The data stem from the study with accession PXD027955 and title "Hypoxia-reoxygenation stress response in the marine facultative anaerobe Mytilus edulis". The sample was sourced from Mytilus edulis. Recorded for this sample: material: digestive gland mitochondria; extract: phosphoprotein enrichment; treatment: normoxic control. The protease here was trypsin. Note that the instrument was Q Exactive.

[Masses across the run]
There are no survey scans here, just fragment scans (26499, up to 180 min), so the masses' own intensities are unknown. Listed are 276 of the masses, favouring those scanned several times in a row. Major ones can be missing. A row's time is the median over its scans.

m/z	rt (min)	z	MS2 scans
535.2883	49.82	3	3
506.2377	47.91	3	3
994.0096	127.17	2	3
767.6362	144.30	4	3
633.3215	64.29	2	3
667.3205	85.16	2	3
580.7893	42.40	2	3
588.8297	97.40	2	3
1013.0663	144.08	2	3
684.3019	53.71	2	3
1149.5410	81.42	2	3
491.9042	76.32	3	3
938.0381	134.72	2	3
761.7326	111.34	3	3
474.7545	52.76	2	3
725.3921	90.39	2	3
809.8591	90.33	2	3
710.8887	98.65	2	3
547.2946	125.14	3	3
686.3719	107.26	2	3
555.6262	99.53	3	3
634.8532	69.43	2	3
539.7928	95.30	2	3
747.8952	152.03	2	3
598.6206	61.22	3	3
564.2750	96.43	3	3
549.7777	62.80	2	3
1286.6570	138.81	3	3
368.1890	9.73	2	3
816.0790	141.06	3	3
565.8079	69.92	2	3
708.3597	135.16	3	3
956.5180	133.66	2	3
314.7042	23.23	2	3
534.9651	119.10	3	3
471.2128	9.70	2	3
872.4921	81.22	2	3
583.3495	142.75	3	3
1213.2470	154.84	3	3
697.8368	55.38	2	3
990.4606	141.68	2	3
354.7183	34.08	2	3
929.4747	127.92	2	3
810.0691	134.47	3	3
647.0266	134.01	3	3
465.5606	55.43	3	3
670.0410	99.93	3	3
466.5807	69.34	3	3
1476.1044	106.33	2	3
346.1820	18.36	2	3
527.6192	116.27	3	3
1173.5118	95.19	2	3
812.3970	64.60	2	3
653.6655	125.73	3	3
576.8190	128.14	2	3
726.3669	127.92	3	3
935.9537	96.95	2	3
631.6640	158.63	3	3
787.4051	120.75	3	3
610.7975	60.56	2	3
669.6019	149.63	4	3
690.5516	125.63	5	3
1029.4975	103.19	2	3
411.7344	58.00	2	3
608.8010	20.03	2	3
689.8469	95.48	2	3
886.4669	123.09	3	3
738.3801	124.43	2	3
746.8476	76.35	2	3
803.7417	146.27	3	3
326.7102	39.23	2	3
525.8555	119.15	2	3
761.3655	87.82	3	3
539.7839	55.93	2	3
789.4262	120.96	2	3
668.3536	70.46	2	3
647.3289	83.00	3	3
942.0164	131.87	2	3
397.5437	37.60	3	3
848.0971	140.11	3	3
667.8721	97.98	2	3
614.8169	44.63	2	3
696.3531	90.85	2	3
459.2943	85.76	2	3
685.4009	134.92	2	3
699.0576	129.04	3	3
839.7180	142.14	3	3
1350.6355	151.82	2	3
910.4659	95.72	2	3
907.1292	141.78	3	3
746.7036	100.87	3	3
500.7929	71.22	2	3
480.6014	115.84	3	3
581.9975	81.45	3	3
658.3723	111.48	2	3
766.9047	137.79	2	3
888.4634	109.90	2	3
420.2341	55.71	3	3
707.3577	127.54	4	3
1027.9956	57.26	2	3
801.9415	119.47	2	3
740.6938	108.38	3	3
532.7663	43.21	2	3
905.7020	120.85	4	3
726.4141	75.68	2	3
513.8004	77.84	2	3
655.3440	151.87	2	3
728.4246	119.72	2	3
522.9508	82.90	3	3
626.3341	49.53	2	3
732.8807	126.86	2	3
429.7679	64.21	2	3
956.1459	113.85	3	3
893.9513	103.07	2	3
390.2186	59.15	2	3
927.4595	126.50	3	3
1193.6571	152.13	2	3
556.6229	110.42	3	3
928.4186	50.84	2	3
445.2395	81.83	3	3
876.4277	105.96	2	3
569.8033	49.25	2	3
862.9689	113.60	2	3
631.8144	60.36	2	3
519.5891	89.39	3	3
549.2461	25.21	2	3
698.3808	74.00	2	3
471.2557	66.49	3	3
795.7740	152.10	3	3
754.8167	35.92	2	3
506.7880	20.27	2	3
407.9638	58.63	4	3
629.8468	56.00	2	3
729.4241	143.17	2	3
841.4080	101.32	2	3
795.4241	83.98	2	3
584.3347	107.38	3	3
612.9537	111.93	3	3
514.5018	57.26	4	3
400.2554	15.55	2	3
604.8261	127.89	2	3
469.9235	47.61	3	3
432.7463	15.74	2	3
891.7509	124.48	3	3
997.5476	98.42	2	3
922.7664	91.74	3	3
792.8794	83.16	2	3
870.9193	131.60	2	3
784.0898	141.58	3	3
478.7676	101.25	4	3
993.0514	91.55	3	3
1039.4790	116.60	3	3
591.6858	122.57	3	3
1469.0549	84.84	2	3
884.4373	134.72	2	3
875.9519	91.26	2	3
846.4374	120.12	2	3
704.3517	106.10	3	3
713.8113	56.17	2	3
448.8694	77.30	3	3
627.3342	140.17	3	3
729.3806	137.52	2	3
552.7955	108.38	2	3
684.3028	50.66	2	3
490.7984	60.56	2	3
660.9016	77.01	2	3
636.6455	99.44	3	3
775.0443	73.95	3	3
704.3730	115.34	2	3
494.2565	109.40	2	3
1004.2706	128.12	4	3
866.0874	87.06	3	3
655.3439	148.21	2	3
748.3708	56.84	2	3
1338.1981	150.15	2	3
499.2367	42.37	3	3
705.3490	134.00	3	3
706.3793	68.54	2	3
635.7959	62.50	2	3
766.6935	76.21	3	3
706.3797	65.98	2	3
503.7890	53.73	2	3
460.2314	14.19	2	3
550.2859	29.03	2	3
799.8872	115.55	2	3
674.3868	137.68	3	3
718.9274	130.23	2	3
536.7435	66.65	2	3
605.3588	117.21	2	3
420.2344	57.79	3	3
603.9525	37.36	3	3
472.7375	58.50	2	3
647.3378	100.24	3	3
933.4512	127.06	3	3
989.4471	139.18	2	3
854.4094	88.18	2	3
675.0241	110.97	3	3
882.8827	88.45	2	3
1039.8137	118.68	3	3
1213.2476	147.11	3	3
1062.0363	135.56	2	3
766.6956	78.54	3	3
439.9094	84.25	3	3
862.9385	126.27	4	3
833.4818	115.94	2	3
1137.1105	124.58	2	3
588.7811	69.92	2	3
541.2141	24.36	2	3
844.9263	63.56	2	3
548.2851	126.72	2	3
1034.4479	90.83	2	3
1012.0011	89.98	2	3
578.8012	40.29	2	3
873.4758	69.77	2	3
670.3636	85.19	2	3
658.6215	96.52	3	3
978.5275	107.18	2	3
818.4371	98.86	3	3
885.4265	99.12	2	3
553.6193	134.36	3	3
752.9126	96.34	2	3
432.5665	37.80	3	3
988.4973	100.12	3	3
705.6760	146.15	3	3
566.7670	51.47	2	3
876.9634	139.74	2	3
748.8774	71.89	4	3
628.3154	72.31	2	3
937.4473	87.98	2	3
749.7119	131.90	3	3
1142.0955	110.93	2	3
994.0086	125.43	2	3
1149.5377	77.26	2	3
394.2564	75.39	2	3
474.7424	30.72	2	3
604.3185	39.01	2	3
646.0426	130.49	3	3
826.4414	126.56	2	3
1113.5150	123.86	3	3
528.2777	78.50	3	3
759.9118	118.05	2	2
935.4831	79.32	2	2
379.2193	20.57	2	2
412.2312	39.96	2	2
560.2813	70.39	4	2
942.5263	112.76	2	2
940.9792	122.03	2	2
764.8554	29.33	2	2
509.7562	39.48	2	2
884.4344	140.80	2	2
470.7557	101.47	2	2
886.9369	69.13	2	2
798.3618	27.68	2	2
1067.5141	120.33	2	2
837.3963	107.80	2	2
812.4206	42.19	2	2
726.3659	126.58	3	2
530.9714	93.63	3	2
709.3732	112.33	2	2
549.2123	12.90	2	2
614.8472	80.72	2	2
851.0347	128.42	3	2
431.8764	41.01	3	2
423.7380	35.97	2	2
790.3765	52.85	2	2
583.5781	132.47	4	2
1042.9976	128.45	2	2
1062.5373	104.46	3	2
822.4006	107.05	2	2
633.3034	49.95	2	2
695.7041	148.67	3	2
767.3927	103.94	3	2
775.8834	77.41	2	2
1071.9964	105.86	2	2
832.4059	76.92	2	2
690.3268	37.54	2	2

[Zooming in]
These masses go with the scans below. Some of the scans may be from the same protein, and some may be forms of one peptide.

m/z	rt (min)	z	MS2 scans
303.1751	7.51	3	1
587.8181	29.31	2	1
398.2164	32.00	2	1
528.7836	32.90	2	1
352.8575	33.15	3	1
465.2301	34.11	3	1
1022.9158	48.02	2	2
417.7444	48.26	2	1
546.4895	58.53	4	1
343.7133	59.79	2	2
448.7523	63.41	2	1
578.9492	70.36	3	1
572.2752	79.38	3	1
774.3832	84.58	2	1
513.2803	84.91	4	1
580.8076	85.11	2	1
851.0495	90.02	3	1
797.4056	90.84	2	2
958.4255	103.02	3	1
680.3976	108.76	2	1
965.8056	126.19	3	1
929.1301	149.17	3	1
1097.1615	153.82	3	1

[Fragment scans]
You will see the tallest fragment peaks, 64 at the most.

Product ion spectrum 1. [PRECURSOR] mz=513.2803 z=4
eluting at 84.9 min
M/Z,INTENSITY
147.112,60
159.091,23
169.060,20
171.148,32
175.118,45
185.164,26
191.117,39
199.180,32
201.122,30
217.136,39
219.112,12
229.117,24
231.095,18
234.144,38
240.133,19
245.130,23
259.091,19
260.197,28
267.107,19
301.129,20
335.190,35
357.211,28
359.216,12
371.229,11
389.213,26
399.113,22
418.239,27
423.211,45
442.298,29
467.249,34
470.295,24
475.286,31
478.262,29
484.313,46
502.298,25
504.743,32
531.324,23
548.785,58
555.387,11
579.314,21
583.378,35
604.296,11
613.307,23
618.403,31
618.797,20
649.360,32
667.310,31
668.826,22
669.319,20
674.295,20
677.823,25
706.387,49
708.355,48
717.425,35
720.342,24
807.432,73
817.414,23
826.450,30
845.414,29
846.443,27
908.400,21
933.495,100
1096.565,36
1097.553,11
Match: IIKEVLEEYSENKNTLK
Estimated probability: 0.99
Alternative assignments: none close
Ion assignments: 147.11 y(1) | 260.20 y(2) | 475.29 y(4) | 717.43 y(6) | 359.22 y(6)++ | 933.50 y(8) | 467.25 y(8)++ | 1096.57 y(9) | 548.79 y(9)++ | 613.31 y(10)++ | 677.82 y(11)++ | 484.31 b(4) | 583.38 b(5) | 604.30 y(10)-H2O++ | 668.83 y(11)-H2O++ | 669.32 y(11)-NH3++ | 234.14 b(4)-NH3++ | 199.18 a(2) | 555.39 a(5) | 357.21 int(KEV) | 371.23 int(IKE) | 470.30 int(IKEV)

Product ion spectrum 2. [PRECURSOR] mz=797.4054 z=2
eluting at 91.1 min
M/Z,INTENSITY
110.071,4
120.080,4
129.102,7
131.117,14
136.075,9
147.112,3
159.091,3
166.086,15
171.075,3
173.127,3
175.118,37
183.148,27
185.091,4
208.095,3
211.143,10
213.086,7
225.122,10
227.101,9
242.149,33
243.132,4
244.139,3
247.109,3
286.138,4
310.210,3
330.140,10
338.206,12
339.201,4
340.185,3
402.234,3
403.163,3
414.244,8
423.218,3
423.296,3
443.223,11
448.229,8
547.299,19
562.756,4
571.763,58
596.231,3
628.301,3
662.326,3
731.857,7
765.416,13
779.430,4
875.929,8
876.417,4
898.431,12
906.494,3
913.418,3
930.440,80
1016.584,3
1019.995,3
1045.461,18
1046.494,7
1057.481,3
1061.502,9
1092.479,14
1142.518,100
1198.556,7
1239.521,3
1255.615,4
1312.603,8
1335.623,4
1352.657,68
Match: IQPLPDGPNDVSWR
Estimated probability: 0.99
Alternative assignments: none close
Ion assignments: 175.12 y(1) | 448.23 y(3) | 547.30 y(4) | 662.33 y(5) | 930.44 y(8) | 1045.46 y(9) | 1142.52 y(10) | 571.76 y(10)++ | 1255.62 y(11) | 628.30 y(11)++ | 1352.66 y(12) | 242.15 b(2) | 339.20 b(3) | 913.42 y(8)-NH3 | 562.76 y(10)-H2O++ | 1335.62 y(12)-NH3 | 731.86 y(13)-H2O++ | 225.12 b(2)-NH3 | 183.15 int(PL-CO) | 185.09 int(PD-CO) | 211.14 int(PL) | 213.09 int(PD) | 596.23 int(PDGPND) | 159.09 immonium W

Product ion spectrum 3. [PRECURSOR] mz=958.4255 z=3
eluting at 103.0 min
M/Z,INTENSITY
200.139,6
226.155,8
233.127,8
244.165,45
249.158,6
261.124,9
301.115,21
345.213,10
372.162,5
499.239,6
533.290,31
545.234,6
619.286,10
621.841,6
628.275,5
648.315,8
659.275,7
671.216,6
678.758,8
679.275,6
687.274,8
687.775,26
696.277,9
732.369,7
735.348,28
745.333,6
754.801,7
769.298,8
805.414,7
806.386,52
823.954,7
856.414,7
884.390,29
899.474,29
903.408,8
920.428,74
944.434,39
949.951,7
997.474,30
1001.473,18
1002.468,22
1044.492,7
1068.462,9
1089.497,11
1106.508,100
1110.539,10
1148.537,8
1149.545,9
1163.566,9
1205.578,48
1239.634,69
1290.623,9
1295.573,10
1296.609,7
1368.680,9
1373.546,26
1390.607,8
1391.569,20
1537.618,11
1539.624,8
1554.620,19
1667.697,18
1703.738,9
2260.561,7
Match: NGEEFM(+15.99)SAHIDGSYIVWNASDSTTPK with an M+1 precursor
Estimated probability: 0.98
Alternative assignments: none close
Ion assignments: 244.17 y(2) | 345.21 y(3) | 533.29 y(5) | 648.32 y(6) | 735.35 y(7) | 806.39 y(8) | 920.43 y(9) | 1106.51 y(10) | 1205.58 y(11) | 1148.54 y(21)++ | 301.12 b(3) | 1391.57 b(13) | 696.28 b(13)++ | 1554.62 b(14) | 1667.70 b(15) | 226.16 y(2)-H2O | 903.41 y(9)-NH3 | 1089.50 y(10)-NH3 | 732.37 y(13)-H2O++ | 1373.55 b(13)-H2O | 687.27 b(13)-H2O++ | 687.78 b(13)-NH3++ | 769.30 b(14)-NH3++

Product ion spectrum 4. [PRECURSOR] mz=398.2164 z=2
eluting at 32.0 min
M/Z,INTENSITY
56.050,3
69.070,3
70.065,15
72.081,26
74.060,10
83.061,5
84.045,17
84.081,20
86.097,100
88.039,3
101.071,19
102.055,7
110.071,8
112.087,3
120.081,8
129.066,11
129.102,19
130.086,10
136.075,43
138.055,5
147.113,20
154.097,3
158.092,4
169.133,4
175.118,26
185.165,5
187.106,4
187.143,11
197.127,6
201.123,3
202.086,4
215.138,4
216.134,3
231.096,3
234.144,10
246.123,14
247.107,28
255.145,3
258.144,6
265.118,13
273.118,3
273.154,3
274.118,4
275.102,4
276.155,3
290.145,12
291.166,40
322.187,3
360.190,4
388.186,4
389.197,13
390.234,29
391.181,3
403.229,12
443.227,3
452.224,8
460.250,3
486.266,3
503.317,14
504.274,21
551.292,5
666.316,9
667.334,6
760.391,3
Match: EYIVGSK
Estimated probability: 0.99
Alternative assignments: none close
Ion assignments: 147.11 y(1) | 234.14 y(2) | 291.17 y(3) | 390.23 y(4) | 503.32 y(5) | 129.10 y(1)-H2O | 130.09 y(1)-NH3 | 216.13 y(2)-H2O | 273.15 y(3)-H2O | 187.11 y(4)-NH3++ | 275.10 b(2)-H2O | 388.19 b(3)-H2O | 102.06 a(1) | 265.12 a(2) | 72.08 immonium V | 84.05 immonium E-H2O | 84.08 immonium K-NH3 | 86.10 immonium L/I | 136.08 immonium Y

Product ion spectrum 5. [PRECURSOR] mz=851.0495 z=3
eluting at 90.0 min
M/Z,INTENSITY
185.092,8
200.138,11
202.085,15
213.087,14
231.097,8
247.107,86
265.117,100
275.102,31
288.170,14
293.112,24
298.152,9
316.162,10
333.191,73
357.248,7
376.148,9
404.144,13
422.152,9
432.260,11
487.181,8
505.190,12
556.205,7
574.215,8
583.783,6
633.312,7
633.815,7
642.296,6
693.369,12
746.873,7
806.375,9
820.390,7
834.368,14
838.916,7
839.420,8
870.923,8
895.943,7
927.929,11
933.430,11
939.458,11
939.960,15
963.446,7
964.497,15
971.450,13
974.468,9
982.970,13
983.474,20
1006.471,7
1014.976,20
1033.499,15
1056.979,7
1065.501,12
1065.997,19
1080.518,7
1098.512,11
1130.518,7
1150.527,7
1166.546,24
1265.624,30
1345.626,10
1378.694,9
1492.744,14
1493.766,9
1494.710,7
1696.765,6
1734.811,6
Match: EYETSSNTM(+15.99)NIVSDRDNFVWK
Estimated probability: 0.99
Alternative assignments: none close
Ion assignments: 333.19 y(2) | 432.26 y(3) | 693.37 y(5) | 964.50 y(7) | 1166.55 y(9) | 583.78 y(9)++ | 1265.62 y(10) | 633.31 y(10)++ | 1378.69 y(11) | 1492.74 y(12) | 746.87 y(12)++ | 820.39 y(13)++ | 870.92 y(14)++ | 927.93 y(15)++ | 971.45 y(16)++ | 1014.98 y(17)++ | 1065.50 y(18)++ | 293.11 b(2) | 422.15 b(3) | 316.16 y(2)-NH3 | 838.92 y(14)-CH4SO++ | 895.94 y(15)-CH4SO++ | 939.46 y(16)-CH4SO++ | 982.97 y(17)-CH4SO++ | 1006.47 y(17)-NH3++ | 1033.50 y(18)-CH4SO++ | 1056.98 y(18)-NH3++ | 275.10 b(2)-H2O | 404.14 b(3)-H2O | 505.19 b(4)-H2O | 265.12 a(2) | 213.09 int(ET-H2O) | 231.10 int(ET) | 633.82 y(10)++ M+1 | 839.42 y(14)-CH4SO++ M+1 | 939.96 y(16)-CH4SO++ M+1 | 983.47 y(17)-CH4SO++ M+1 | 1066.00 y(18)++ M+1

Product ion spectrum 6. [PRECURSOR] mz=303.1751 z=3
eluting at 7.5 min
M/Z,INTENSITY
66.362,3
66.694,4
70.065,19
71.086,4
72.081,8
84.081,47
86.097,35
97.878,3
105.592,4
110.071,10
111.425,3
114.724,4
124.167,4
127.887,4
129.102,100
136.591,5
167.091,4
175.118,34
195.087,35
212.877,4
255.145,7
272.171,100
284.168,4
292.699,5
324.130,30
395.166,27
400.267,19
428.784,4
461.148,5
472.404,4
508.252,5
Match: GHEALKPR
Estimated probability: 0.99
Alternative assignments: none close
Ion assignments: 175.12 y(1) | 272.17 y(2) | 136.59 y(2)++ | 400.27 y(3) | 292.70 y(5)++ | 284.17 y(7)+++ | 195.09 b(2) | 324.13 b(3) | 395.17 b(4) | 508.25 b(5) | 255.15 y(2)-NH3 | 167.09 a(2) | 70.07 immonium P | 84.08 immonium K-NH3 | 86.10 immonium L/I | 110.07 immonium H

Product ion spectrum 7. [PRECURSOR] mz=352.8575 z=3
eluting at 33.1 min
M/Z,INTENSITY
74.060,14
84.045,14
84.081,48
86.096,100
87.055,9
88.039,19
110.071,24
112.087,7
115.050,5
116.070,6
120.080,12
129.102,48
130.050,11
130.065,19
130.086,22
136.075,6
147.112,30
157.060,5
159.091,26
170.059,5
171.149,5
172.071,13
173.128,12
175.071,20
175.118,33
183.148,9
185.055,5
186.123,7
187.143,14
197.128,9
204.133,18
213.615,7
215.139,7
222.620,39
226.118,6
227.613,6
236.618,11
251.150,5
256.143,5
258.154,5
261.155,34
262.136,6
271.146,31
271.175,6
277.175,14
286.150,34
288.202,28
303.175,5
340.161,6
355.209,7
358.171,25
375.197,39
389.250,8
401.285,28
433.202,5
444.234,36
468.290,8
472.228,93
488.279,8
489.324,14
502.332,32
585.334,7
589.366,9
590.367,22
Match: REWPINGGK
Estimated probability: 0.99
Alternative assignments: none close
Ion assignments: 147.11 y(1) | 74.06 y(1)++ | 204.13 y(2) | 261.16 y(3) | 375.20 y(4) | 488.28 y(5) | 585.33 y(6) | 286.15 b(2) | 472.23 b(3) | 236.62 b(3)++ | 129.10 y(1)-H2O | 130.09 y(1)-NH3 | 186.12 y(2)-H2O | 358.17 y(4)-NH3 | 227.61 b(3)-H2O++ | 258.15 a(2) | 444.23 a(3) | 115.05 int(GG) | 172.07 int(NG) | 84.05 immonium E-H2O | 84.08 immonium K-NH3 | 86.10 immonium L/I | 87.06 immonium N | 112.09 immonium R-NH3 | 159.09 immonium W

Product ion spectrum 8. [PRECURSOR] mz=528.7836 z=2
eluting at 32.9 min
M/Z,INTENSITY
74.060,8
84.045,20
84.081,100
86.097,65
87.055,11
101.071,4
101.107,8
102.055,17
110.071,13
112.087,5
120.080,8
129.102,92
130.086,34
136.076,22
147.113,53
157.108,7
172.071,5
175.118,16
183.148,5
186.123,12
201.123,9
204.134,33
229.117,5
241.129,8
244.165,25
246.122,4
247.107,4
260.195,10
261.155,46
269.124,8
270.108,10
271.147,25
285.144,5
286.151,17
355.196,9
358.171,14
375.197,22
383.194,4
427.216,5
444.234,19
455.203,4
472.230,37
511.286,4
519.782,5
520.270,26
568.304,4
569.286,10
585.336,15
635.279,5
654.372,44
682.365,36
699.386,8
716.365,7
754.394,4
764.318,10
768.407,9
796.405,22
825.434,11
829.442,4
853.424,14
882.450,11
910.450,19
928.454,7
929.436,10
Same neutral mass as scan 7, in a different charge state and at about the same time. Recurring here: scan 7's b(2), b(3), y(1), y(2), y(3), y(4) and y(6).
Match: REWPINGGK
Estimated probability: 0.99
Alternative assignments: none close
Ion assignments: 147.11 y(1) | 204.13 y(2) | 261.16 y(3) | 375.20 y(4) | 585.34 y(6) | 286.15 b(2) | 472.23 b(3) | 569.29 b(4) | 285.14 b(4)++ | 682.37 b(5) | 796.41 b(6) | 853.42 b(7) | 427.22 b(7)++ | 910.45 b(8) | 129.10 y(1)-H2O | 130.09 y(1)-NH3 | 186.12 y(2)-H2O | 358.17 y(4)-NH3 | 568.30 y(6)-NH3 | 754.39 y(7)-NH3 | 882.45 y(8)-H2O | 269.12 b(2)-NH3 | 455.20 b(3)-NH3 | 444.23 a(3) | 654.37 a(5) | 825.43 a(7) | 519.78 precursor-H2O++ | 520.27 precursor-NH3++ | 172.07 int(NG) | 84.05 immonium E-H2O | 84.08 immonium K-NH3 | 86.10 immonium L/I | 87.06 immonium N | 101.11 immonium K | 102.06 immonium E | 112.09 immonium R-NH3

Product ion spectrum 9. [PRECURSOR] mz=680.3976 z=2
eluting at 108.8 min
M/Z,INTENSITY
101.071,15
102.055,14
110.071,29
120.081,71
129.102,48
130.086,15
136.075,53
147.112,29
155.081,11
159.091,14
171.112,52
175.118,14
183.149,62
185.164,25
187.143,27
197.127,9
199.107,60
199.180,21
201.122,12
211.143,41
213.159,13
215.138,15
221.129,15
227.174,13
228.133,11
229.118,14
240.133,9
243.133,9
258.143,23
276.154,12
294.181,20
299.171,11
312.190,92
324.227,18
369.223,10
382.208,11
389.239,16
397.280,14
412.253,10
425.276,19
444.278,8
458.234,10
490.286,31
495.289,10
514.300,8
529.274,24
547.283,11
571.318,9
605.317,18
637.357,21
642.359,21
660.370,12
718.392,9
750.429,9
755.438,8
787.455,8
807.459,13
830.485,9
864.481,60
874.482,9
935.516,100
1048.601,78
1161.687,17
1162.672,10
Match: TPIIAGGLFTIEK
Estimated probability: 0.99
Alternative assignments: none close
Ion assignments: 147.11 y(1) | 276.15 y(2) | 389.24 y(3) | 490.29 y(4) | 637.36 y(5) | 807.46 y(7) | 864.48 y(8) | 935.52 y(9) | 1048.60 y(10) | 1161.69 y(11) | 199.11 b(2) | 312.19 b(3) | 425.28 b(4) | 129.10 y(1)-H2O | 130.09 y(1)-NH3 | 258.14 y(2)-H2O | 294.18 b(3)-H2O | 171.11 a(2) | 397.28 a(4) | 183.15 int(PI-CO) | 187.14 int(TI-CO) | 197.13 int(TI-H2O) | 199.18 int(II-CO) | 211.14 int(PI) | 215.14 int(TI) | 227.17 int(II) | 228.13 int(GGL) | 243.13 int(IE) | 299.17 int(IAGG) | 324.23 int(PII) | 102.06 immonium E | 120.08 immonium F

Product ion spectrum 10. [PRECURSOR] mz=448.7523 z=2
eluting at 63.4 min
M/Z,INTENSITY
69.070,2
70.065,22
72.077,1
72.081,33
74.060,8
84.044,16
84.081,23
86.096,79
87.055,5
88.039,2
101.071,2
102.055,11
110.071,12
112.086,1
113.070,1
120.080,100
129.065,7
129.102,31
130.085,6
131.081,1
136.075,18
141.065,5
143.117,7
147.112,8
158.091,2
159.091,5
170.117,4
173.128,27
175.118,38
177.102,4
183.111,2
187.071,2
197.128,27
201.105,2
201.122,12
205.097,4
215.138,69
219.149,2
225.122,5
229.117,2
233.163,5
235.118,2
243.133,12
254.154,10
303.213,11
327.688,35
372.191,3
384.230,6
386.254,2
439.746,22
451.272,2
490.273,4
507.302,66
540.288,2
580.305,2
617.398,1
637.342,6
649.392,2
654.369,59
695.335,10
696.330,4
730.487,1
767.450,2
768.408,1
Match: ELFGFKR
Estimated probability: 0.75
Alternative assignments: none close
Ion assignments: 175.12 y(1) | 303.21 y(2) | 507.30 y(4) | 254.15 y(4)++ | 654.37 y(5) | 327.69 y(5)++ | 767.45 y(6) | 384.23 y(6)++ | 243.13 b(2) | 158.09 y(1)-NH3 | 490.27 y(4)-NH3 | 637.34 y(5)-NH3 | 225.12 b(2)-H2O | 372.19 b(3)-H2O | 102.06 a(1) | 215.14 a(2) | 439.75 precursor-H2O++ | 177.10 int(FG-CO) | 205.10 int(FG) | 84.04 immonium E-H2O | 84.08 immonium K-NH3 | 86.10 immonium L/I | 112.09 immonium R-NH3 | 120.08 immonium F

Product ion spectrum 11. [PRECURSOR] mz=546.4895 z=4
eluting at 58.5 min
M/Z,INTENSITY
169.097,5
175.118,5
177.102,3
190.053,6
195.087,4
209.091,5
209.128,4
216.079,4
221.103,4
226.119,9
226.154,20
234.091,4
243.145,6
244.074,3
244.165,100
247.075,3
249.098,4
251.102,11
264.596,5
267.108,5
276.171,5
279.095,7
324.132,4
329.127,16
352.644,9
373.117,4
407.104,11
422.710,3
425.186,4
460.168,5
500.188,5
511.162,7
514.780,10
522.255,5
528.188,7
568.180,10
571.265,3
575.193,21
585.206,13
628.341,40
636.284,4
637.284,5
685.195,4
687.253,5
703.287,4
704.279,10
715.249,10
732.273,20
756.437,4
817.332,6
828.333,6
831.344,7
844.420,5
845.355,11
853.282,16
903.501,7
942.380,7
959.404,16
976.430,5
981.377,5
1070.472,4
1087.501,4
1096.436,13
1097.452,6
Match: C(+57.02)TEHGFINKPAC(+57.02)MDYDPK
Estimated probability: 0.99
Alternative assignments: none close
Ion assignments: 244.17 y(2) | 522.26 y(4) | 637.28 y(5) | 1096.44 y(9) | 528.19 b(4) | 264.60 b(4)++ | 585.21 b(5) | 732.27 b(6) | 845.36 b(7) | 959.40 b(8) | 1087.50 b(9) | 831.34 b(14)++ | 226.15 y(2)-H2O | 981.38 y(8)-H2O | 244.07 b(2)-H2O | 373.12 b(3)-H2O | 942.38 b(8)-NH3 | 1070.47 b(9)-NH3 | 234.09 a(2) | 500.19 a(4) | 704.28 a(6) | 324.13 int(EHG) | 329.13 int(PAC(+57.02)) | 407.10 int(C(+57.02)MD) | 460.17 int(PAC(+57.02)M) | 575.19 int(PAC(+57.02)MD)

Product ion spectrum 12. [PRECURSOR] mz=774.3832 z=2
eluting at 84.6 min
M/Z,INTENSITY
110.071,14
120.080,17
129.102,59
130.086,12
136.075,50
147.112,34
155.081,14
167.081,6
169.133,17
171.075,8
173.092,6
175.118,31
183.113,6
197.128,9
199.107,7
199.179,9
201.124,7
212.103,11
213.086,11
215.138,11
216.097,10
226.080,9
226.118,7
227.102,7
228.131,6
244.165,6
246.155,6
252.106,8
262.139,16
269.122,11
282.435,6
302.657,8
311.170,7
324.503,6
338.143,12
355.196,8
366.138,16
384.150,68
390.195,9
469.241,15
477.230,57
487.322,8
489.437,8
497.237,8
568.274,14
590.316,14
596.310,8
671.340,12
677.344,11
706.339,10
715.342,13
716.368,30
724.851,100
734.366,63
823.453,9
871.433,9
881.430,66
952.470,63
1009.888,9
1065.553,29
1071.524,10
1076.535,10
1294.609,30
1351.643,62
Match: VPGGGDLAFGSISQDK
Estimated probability: 0.90
Alternative assignments: none close
Ion assignments: 147.11 y(1) | 262.14 y(2) | 390.20 y(3) | 477.23 y(4) | 590.32 y(5) | 677.34 y(6) | 734.37 y(7) | 881.43 y(8) | 952.47 y(9) | 1065.55 y(10) | 1294.61 y(13) | 1351.64 y(14) | 724.85 y(15)++ | 197.13 b(2) | 311.17 b(4) | 596.31 b(7) | 871.43 b(10) | 129.10 y(1)-H2O | 130.09 y(1)-NH3 | 169.13 a(2) | 155.08 int(PG) | 183.11 int(SI-H2O) | 201.12 int(SI) | 212.10 int(PGG) | 216.10 int(SQ) | 269.12 int(PGGG) | 384.15 int(PGGGD) | 497.24 int(PGGGDL) | 120.08 immonium F

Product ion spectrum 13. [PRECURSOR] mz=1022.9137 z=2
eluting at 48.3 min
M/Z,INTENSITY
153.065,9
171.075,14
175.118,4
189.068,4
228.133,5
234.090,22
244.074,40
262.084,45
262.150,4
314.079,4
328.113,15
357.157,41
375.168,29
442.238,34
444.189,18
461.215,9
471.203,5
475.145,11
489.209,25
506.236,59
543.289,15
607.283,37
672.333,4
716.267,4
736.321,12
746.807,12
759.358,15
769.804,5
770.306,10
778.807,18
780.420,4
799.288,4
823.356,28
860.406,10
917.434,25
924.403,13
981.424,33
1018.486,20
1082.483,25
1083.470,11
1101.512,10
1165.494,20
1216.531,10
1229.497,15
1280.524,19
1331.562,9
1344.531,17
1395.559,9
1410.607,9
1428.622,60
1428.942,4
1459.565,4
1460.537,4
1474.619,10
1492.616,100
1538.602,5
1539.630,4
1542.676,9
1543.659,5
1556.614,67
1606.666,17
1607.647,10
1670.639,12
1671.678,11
Match: C(+57.02)TLNPDDM(+15.99)TGTSETPM(+15.99)SR
Estimated probability: 0.99
Alternative assignments: none close
Ion assignments: 175.12 y(1) | 262.15 y(2) | 506.24 y(4) | 607.28 y(5) | 736.32 y(6) | 823.36 y(7) | 924.40 y(8) | 981.42 y(9) | 1229.50 y(11) | 1344.53 y(12) | 1459.57 y(13) | 1556.61 y(14) | 778.81 y(14)++ | 1670.64 y(15) | 262.08 b(2) | 375.17 b(3) | 489.21 b(4) | 442.24 y(4)-CH4SO | 543.29 y(5)-CH4SO | 759.36 y(7)-CH4SO | 860.41 y(8)-CH4SO | 1395.56 y(13)-CH4SO | 1492.62 y(14)-CH4SO | 1538.60 y(14)-H2O | 746.81 y(14)-CH4SO++ | 769.80 y(14)-H2O++ | 244.07 b(2)-H2O | 357.16 b(3)-H2O | 471.20 b(4)-H2O | 799.29 b(7)-NH3 | 234.09 a(2) | 461.22 a(4) | 228.13 int(LN) | 328.11 int(PDD) | 475.15 int(PDDM(+15.99))

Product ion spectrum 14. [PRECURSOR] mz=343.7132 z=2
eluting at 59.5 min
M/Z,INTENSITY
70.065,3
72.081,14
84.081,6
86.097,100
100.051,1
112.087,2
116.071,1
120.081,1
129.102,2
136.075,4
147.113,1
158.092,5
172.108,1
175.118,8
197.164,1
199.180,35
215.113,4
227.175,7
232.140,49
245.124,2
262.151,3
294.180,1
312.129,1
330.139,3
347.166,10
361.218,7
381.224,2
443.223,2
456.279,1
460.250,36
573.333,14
Match: none found

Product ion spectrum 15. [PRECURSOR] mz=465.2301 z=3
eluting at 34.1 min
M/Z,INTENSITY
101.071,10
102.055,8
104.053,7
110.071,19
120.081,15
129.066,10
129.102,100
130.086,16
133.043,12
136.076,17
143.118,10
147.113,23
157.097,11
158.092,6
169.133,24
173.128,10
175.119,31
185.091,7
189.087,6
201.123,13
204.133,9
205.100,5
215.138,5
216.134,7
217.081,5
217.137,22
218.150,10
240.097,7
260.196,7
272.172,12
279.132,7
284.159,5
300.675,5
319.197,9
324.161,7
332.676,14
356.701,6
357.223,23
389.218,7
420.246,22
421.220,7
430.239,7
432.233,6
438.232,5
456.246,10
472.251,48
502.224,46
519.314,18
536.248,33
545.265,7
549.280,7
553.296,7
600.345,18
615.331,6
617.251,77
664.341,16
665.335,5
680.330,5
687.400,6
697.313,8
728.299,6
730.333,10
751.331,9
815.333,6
Match: DTREDIKDM(+15.99)VR
Estimated probability: 0.99
Alternative assignments: none close
Ion assignments: 175.12 y(1) | 421.22 y(3) | 536.25 y(4) | 664.34 y(5) | 332.68 y(5)++ | 389.22 y(6)++ | 217.08 b(2) | 502.22 b(4) | 617.25 b(5) | 730.33 b(6) | 158.09 y(1)-NH3 | 357.22 y(3)-CH4SO | 472.25 y(4)-CH4SO | 600.35 y(5)-CH4SO | 300.68 y(5)-CH4SO++ | 324.16 y(5)-NH3++ | 189.09 a(2) | 102.06 immonium E | 104.05 immonium M

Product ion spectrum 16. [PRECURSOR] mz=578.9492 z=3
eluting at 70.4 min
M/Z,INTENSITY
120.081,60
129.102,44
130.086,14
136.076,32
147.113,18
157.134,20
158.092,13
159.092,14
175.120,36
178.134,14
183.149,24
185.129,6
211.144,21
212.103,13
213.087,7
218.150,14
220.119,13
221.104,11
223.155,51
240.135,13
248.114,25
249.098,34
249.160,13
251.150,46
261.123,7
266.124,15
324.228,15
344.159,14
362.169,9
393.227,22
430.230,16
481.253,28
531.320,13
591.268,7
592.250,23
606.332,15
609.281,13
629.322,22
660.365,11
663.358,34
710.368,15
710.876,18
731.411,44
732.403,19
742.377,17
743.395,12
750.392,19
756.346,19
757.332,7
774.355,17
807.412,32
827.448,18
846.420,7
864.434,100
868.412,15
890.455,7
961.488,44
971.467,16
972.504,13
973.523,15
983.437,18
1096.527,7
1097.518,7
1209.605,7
Match: QHPYTFPGGSGNVFAR
Estimated probability: 0.99
Alternative assignments: none close
Ion assignments: 175.12 y(1) | 393.23 y(3) | 606.33 y(5) | 663.36 y(6) | 750.39 y(7) | 807.41 y(8) | 864.43 y(9) | 961.49 y(10) | 481.25 y(10)++ | 1209.61 y(12) | 266.12 b(2) | 774.36 b(6) | 158.09 y(1)-NH3 | 846.42 y(9)-H2O | 248.11 b(2)-H2O | 249.10 b(2)-NH3 | 609.28 b(5)-H2O | 756.35 b(6)-H2O | 757.33 b(6)-NH3 | 212.10 int(PGG) | 261.12 int(PY) | 120.08 immonium F | 136.08 immonium Y

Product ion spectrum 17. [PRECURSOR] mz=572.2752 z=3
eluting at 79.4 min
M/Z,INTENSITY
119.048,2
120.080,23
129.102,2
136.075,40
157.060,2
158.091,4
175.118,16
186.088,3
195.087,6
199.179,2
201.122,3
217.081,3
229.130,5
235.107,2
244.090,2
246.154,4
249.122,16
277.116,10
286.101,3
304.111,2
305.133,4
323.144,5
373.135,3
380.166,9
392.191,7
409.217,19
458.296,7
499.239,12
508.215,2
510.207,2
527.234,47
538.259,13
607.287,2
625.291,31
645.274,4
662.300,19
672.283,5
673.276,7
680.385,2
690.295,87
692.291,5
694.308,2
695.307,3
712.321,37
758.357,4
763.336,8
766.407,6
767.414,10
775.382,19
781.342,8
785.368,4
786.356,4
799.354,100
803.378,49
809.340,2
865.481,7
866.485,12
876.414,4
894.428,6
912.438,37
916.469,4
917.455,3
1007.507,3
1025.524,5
Match: HGQGFYLLSSSEYAR
Estimated probability: 0.99
Alternative assignments: none close
Ion assignments: 175.12 y(1) | 246.15 y(2) | 409.22 y(3) | 538.26 y(4) | 625.29 y(5) | 712.32 y(6) | 799.35 y(7) | 912.44 y(8) | 1025.52 y(9) | 195.09 b(2) | 323.14 b(3) | 380.17 b(4) | 527.23 b(5) | 690.30 b(6) | 803.38 b(7) | 916.47 b(8) | 158.09 y(1)-NH3 | 229.13 y(2)-NH3 | 392.19 y(3)-NH3 | 694.31 y(6)-H2O | 781.34 y(7)-H2O | 894.43 y(8)-H2O | 1007.51 y(9)-H2O | 305.13 b(3)-H2O | 510.21 b(5)-NH3 | 672.28 b(6)-H2O | 673.28 b(6)-NH3 | 785.37 b(7)-H2O | 786.36 b(7)-NH3 | 499.24 a(5) | 662.30 a(6) | 775.38 a(7) | 186.09 int(GQ) | 201.12 int(LS) | 217.08 int(SE) | 235.11 int(YA) | 286.10 int(SSE-H2O) | 304.11 int(SSE) | 120.08 immonium F | 136.08 immonium Y

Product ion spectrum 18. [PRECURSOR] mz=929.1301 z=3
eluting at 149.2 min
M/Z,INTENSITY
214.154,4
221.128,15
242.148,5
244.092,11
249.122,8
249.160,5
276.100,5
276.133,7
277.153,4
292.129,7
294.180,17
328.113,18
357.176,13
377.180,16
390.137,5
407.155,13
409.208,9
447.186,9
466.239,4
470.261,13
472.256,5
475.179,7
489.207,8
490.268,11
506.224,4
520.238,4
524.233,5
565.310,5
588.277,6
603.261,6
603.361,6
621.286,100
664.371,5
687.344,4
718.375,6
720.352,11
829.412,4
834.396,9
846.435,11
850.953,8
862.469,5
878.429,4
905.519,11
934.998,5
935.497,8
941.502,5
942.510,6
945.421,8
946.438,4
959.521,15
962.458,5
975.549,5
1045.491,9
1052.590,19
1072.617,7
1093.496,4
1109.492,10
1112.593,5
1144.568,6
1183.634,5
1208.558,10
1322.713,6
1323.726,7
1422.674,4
Match: TFQLLDQIIYQDVVM(+15.99)QNVPDDFK
Estimated probability: 0.99
Alternative assignments: none close
Ion assignments: 294.18 y(2) | 409.21 y(3) | 524.23 y(4) | 621.29 y(5) | 720.35 y(6) | 834.40 y(7) | 962.46 y(8) | 1109.49 y(9) | 1208.56 y(10) | 1422.67 y(12) | 249.12 b(2) | 377.18 b(3) | 490.27 b(4) | 718.38 b(6) | 846.44 b(7) | 959.52 b(8) | 1072.62 b(9) | 277.15 y(2)-NH3 | 506.22 y(4)-H2O | 945.42 y(8)-NH3 | 1045.49 y(9)-CH4SO | 1144.57 y(10)-CH4SO | 472.26 b(4)-H2O | 829.41 b(7)-NH3 | 941.50 b(8)-H2O | 221.13 a(2) | 214.15 int(QL-CO) | 242.15 int(QL) | 244.09 int(DQ) | 276.10 int(M(+15.99)Q) | 276.13 int(FQ) | 292.13 int(YQ) | 328.11 int(PDD) | 357.18 int(LDQ) | 407.16 int(YQD) | 470.26 int(QLLD) | 475.18 int(PDDF) | 520.24 int(IYQD) | 942.51 b(8)-H2O M+1

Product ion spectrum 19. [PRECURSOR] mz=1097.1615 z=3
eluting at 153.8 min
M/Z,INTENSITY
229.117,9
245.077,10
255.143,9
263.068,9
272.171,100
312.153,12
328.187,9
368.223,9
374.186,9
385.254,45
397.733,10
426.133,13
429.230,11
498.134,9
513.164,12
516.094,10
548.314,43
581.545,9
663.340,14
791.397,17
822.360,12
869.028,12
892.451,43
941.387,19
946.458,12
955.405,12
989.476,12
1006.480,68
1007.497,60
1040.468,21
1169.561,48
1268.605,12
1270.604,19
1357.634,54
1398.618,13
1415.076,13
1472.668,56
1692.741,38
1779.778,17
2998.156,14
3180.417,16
Match: SLIDM(+15.99)YSDVLDELSGYDSTYNTQDYLPR
Estimated probability: 0.99
Alternative assignments: none close
Ion assignments: 272.17 y(2) | 385.25 y(3) | 548.31 y(4) | 663.34 y(5) | 791.40 y(6) | 892.45 y(7) | 1006.48 y(8) | 1169.56 y(9) | 1270.60 y(10) | 1357.63 y(11) | 1472.67 y(12) | 1692.74 y(14) | 1779.78 y(15) | 429.23 b(4) | 941.39 b(8) | 1040.47 b(9) | 255.14 y(2)-NH3 | 368.22 y(3)-NH3 | 989.48 y(8)-NH3 | 229.12 int(ID) | 245.08 int(DE) | 263.07 int(DM(+15.99)) | 328.19 int(DVL) | 426.13 int(DM(+15.99)Y) | 513.16 int(DM(+15.99)YS)

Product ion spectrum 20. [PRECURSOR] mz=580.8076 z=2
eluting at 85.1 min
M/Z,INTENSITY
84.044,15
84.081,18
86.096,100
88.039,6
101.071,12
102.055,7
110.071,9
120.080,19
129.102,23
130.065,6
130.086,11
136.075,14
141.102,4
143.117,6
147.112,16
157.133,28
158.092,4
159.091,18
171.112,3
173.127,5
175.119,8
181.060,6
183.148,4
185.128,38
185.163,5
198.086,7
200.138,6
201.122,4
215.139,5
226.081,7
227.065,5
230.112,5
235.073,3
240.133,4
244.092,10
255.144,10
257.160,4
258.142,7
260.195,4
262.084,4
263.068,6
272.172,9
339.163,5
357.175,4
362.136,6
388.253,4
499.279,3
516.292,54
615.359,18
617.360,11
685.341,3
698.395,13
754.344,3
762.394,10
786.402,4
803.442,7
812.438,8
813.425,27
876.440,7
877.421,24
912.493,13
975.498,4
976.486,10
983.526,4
Match: QDIWTQLQK with an M+1 precursor
Estimated probability: 0.99
Alternative assignments: none close
Ion assignments: 147.11 y(1) | 388.25 y(3) | 617.36 y(5) | 803.44 y(6) | 244.09 b(2) | 357.18 b(3) | 129.10 y(1)-H2O | 130.09 y(1)-NH3 | 257.16 y(2)-H2O | 258.14 y(2)-NH3 | 786.40 y(6)-NH3 | 226.08 b(2)-H2O | 227.07 b(2)-NH3 | 339.16 b(3)-H2O | 754.34 b(6)-H2O | 101.07 a(1) | 84.04 immonium Q-NH3 | 84.08 immonium K-NH3 | 86.10 immonium L/I | 88.04 immonium D | 159.09 immonium W

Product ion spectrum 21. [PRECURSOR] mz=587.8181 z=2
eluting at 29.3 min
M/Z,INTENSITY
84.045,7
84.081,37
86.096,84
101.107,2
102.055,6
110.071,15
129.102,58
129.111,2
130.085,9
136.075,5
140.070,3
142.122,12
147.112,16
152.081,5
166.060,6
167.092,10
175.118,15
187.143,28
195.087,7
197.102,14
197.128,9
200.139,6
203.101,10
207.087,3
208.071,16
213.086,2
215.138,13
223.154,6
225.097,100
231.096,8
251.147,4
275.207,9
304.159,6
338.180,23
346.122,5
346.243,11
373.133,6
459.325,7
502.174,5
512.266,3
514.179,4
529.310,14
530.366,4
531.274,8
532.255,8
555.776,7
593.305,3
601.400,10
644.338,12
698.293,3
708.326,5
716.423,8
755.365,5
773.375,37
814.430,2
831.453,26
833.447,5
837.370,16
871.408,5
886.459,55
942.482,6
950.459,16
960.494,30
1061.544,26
Match: ITEDDAALAKK
Estimated probability: 0.99
Alternative assignments: none close
Ion assignments: 147.11 y(1) | 275.21 y(2) | 346.24 y(3) | 459.33 y(4) | 530.37 y(5) | 601.40 y(6) | 716.42 y(7) | 831.45 y(8) | 960.49 y(9) | 1061.54 y(10) | 531.27 y(10)++ | 215.14 b(2) | 129.10 y(1)-H2O | 130.09 y(1)-NH3 | 814.43 y(8)-NH3 | 942.48 y(9)-H2O | 197.13 b(2)-H2O | 698.29 b(7)-H2O | 187.14 a(2) | 346.12 int(TED) | 373.13 int(DDAA) | 84.05 immonium E-H2O | 84.08 immonium K-NH3 | 86.10 immonium L/I | 101.11 immonium K | 102.06 immonium E

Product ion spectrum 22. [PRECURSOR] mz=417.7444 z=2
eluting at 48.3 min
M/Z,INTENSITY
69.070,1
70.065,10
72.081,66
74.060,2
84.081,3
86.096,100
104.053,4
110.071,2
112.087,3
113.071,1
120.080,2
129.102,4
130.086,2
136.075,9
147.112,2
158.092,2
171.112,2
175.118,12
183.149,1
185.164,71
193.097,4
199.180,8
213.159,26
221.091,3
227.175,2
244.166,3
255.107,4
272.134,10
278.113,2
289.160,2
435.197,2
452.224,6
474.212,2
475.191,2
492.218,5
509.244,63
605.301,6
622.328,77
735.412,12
Match: VLIGYNR
Estimated probability: 0.99
Alternative assignments: none close
Ion assignments: 175.12 y(1) | 289.16 y(2) | 452.22 y(3) | 509.24 y(4) | 622.33 y(5) | 735.41 y(6) | 213.16 b(2) | 158.09 y(1)-NH3 | 272.13 y(2)-NH3 | 435.20 y(3)-NH3 | 492.22 y(4)-NH3 | 605.30 y(5)-NH3 | 185.16 a(2) | 171.11 int(IG) | 193.10 int(GY-CO) | 199.18 int(LI-CO) | 221.09 int(GY) | 227.18 int(LI) | 278.11 int(YN) | 72.08 immonium V | 86.10 immonium L/I | 112.09 immonium R-NH3 | 136.08 immonium Y

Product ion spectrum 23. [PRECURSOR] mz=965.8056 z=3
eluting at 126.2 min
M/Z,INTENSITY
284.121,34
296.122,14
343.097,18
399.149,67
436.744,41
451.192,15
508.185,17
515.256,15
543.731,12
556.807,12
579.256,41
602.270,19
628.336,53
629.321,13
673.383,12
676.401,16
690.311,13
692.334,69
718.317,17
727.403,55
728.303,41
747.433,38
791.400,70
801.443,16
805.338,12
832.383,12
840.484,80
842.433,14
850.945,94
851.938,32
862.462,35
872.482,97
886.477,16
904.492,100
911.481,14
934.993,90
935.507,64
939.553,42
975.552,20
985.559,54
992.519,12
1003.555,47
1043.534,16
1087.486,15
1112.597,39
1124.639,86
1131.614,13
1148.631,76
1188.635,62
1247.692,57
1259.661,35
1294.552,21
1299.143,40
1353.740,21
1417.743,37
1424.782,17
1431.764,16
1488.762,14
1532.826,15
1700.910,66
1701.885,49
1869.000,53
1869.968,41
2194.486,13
Match: ISM(+15.99)C(+57.02)PLSETC(+57.02)VIAGTAGQVLVLQM(+15.99)ER
Estimated probability: 0.99
Alternative assignments: none close
Ion assignments: 451.19 y(3) | 579.26 y(4) | 692.33 y(5) | 791.40 y(6) | 904.49 y(7) | 1003.56 y(8) | 1131.61 y(9) | 1188.64 y(10) | 1259.66 y(11) | 1417.74 y(13) | 1488.76 y(14) | 801.44 y(15)++ | 1700.91 y(16) | 508.19 b(4) | 718.32 b(6) | 805.34 b(7) | 1294.55 b(11) | 515.26 y(4)-CH4SO | 628.34 y(5)-CH4SO | 727.40 y(6)-CH4SO | 840.48 y(7)-CH4SO | 886.48 y(7)-H2O | 939.55 y(8)-CH4SO | 985.56 y(8)-H2O | 1124.64 y(10)-CH4SO | 1353.74 y(13)-CH4SO | 1424.78 y(14)-CH4SO

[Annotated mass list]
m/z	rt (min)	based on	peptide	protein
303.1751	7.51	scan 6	GHEALKPR	LLGL (A0A8S3PRL2)
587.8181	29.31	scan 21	ITEDDAALAKK	LLGL (A0A8S3PRL2)
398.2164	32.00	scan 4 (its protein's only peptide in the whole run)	EYIVGSK	OcDH (rests on one peptide)
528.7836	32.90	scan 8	REWPINGGK	LLGL (A0A8S3PRL2)
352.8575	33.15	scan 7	REWPINGGK	LLGL (A0A8S3PRL2)
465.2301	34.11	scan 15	DTREDIKDM(+15.99)VR	Dynamin-like GTPase OPA1, mitochondrial (A0A8S3TBF0)
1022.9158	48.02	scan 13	C(+57.02)TLNPDDM(+15.99)TGTSETPM(+15.99)SR	LLGL (A0A8S3PRL2)
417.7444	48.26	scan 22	VLIGYNR	LLGL (A0A8S3PRL2)
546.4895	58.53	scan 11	C(+57.02)TEHGFINKPAC(+57.02)MDYDPK	LLGL (A0A8S3PRL2)
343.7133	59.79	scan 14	unlabelled	-
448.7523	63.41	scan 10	ELFGFKR (uncertain)	LLGL (A0A8S3PRL2), if the peptide is right
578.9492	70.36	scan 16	QHPYTFPGGSGNVFAR	Polypeptide N-acetylgalactosaminyltransferase (A0A8S3PXW3)
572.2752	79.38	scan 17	HGQGFYLLSSSEYAR	LLGL (A0A8S3PRL2)
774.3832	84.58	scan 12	VPGGGDLAFGSISQDK	Polypeptide N-acetylgalactosaminyltransferase (A0A8S3PXW3)
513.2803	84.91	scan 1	IIKEVLEEYSENKNTLK	Dynamin-like GTPase OPA1, mitochondrial (A0A8S3TBF0)
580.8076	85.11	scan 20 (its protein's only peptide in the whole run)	QDIWTQLQK with an M+1 precursor	long-chain-fatty-acid--CoA ligase (A0A8S3SQN8) (rests on one peptide)
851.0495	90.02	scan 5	EYETSSNTM(+15.99)NIVSDRDNFVWK	LLGL (A0A8S3PRL2)
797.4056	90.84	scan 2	IQPLPDGPNDVSWR	Polypeptide N-acetylgalactosaminyltransferase (A0A8S3PXW3)
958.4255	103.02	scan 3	NGEEFM(+15.99)SAHIDGSYIVWNASDSTTPK with an M+1 precursor	LLGL (A0A8S3PRL2)
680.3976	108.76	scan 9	TPIIAGGLFTIEK	Polypeptide N-acetylgalactosaminyltransferase (A0A8S3PXW3)
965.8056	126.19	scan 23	ISM(+15.99)C(+57.02)PLSETC(+57.02)VIAGTAGQVLVLQM(+15.99)ER	LLGL (A0A8S3PRL2)
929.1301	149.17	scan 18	TFQLLDQIIYQDVVM(+15.99)QNVPDDFK	LLGL (A0A8S3PRL2)
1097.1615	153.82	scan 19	SLIDM(+15.99)YSDVLDELSGYDSTYNTQDYLPR	Dynamin-like GTPase OPA1, mitochondrial (A0A8S3TBF0)

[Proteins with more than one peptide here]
- Scans 1, 15 and 19: 3 peptides of Dynamin-like GTPase OPA1, mitochondrial (MEDL_40727, A0A8S3TBF0). These scans cover residues 15-42, 165-175 and 662-678 of its 713 residues.
- Scans 2, 9, 12 and 16: 4 peptides of Polypeptide N-acetylgalactosaminyltransferase (MEDL_2919, A0A8S3PXW3). These scans cover residues 85-98, 322-334, 383-398 and 458-473 of its 591 residues.
- Scans 3, 5, 6, 7, 8, 11, 13, 17, 18, 21, 22 and 23: 11 peptides of LLGL (MEDL_1869, A0A8S3PRL2). These scans cover residues 235-252, 366-388, 407-413, 444-469, 623-631, 715-740, 744-772, 831-848, 1121-1135 and 1301-1311 of its 1328 residues. Scan 10 may belong here too.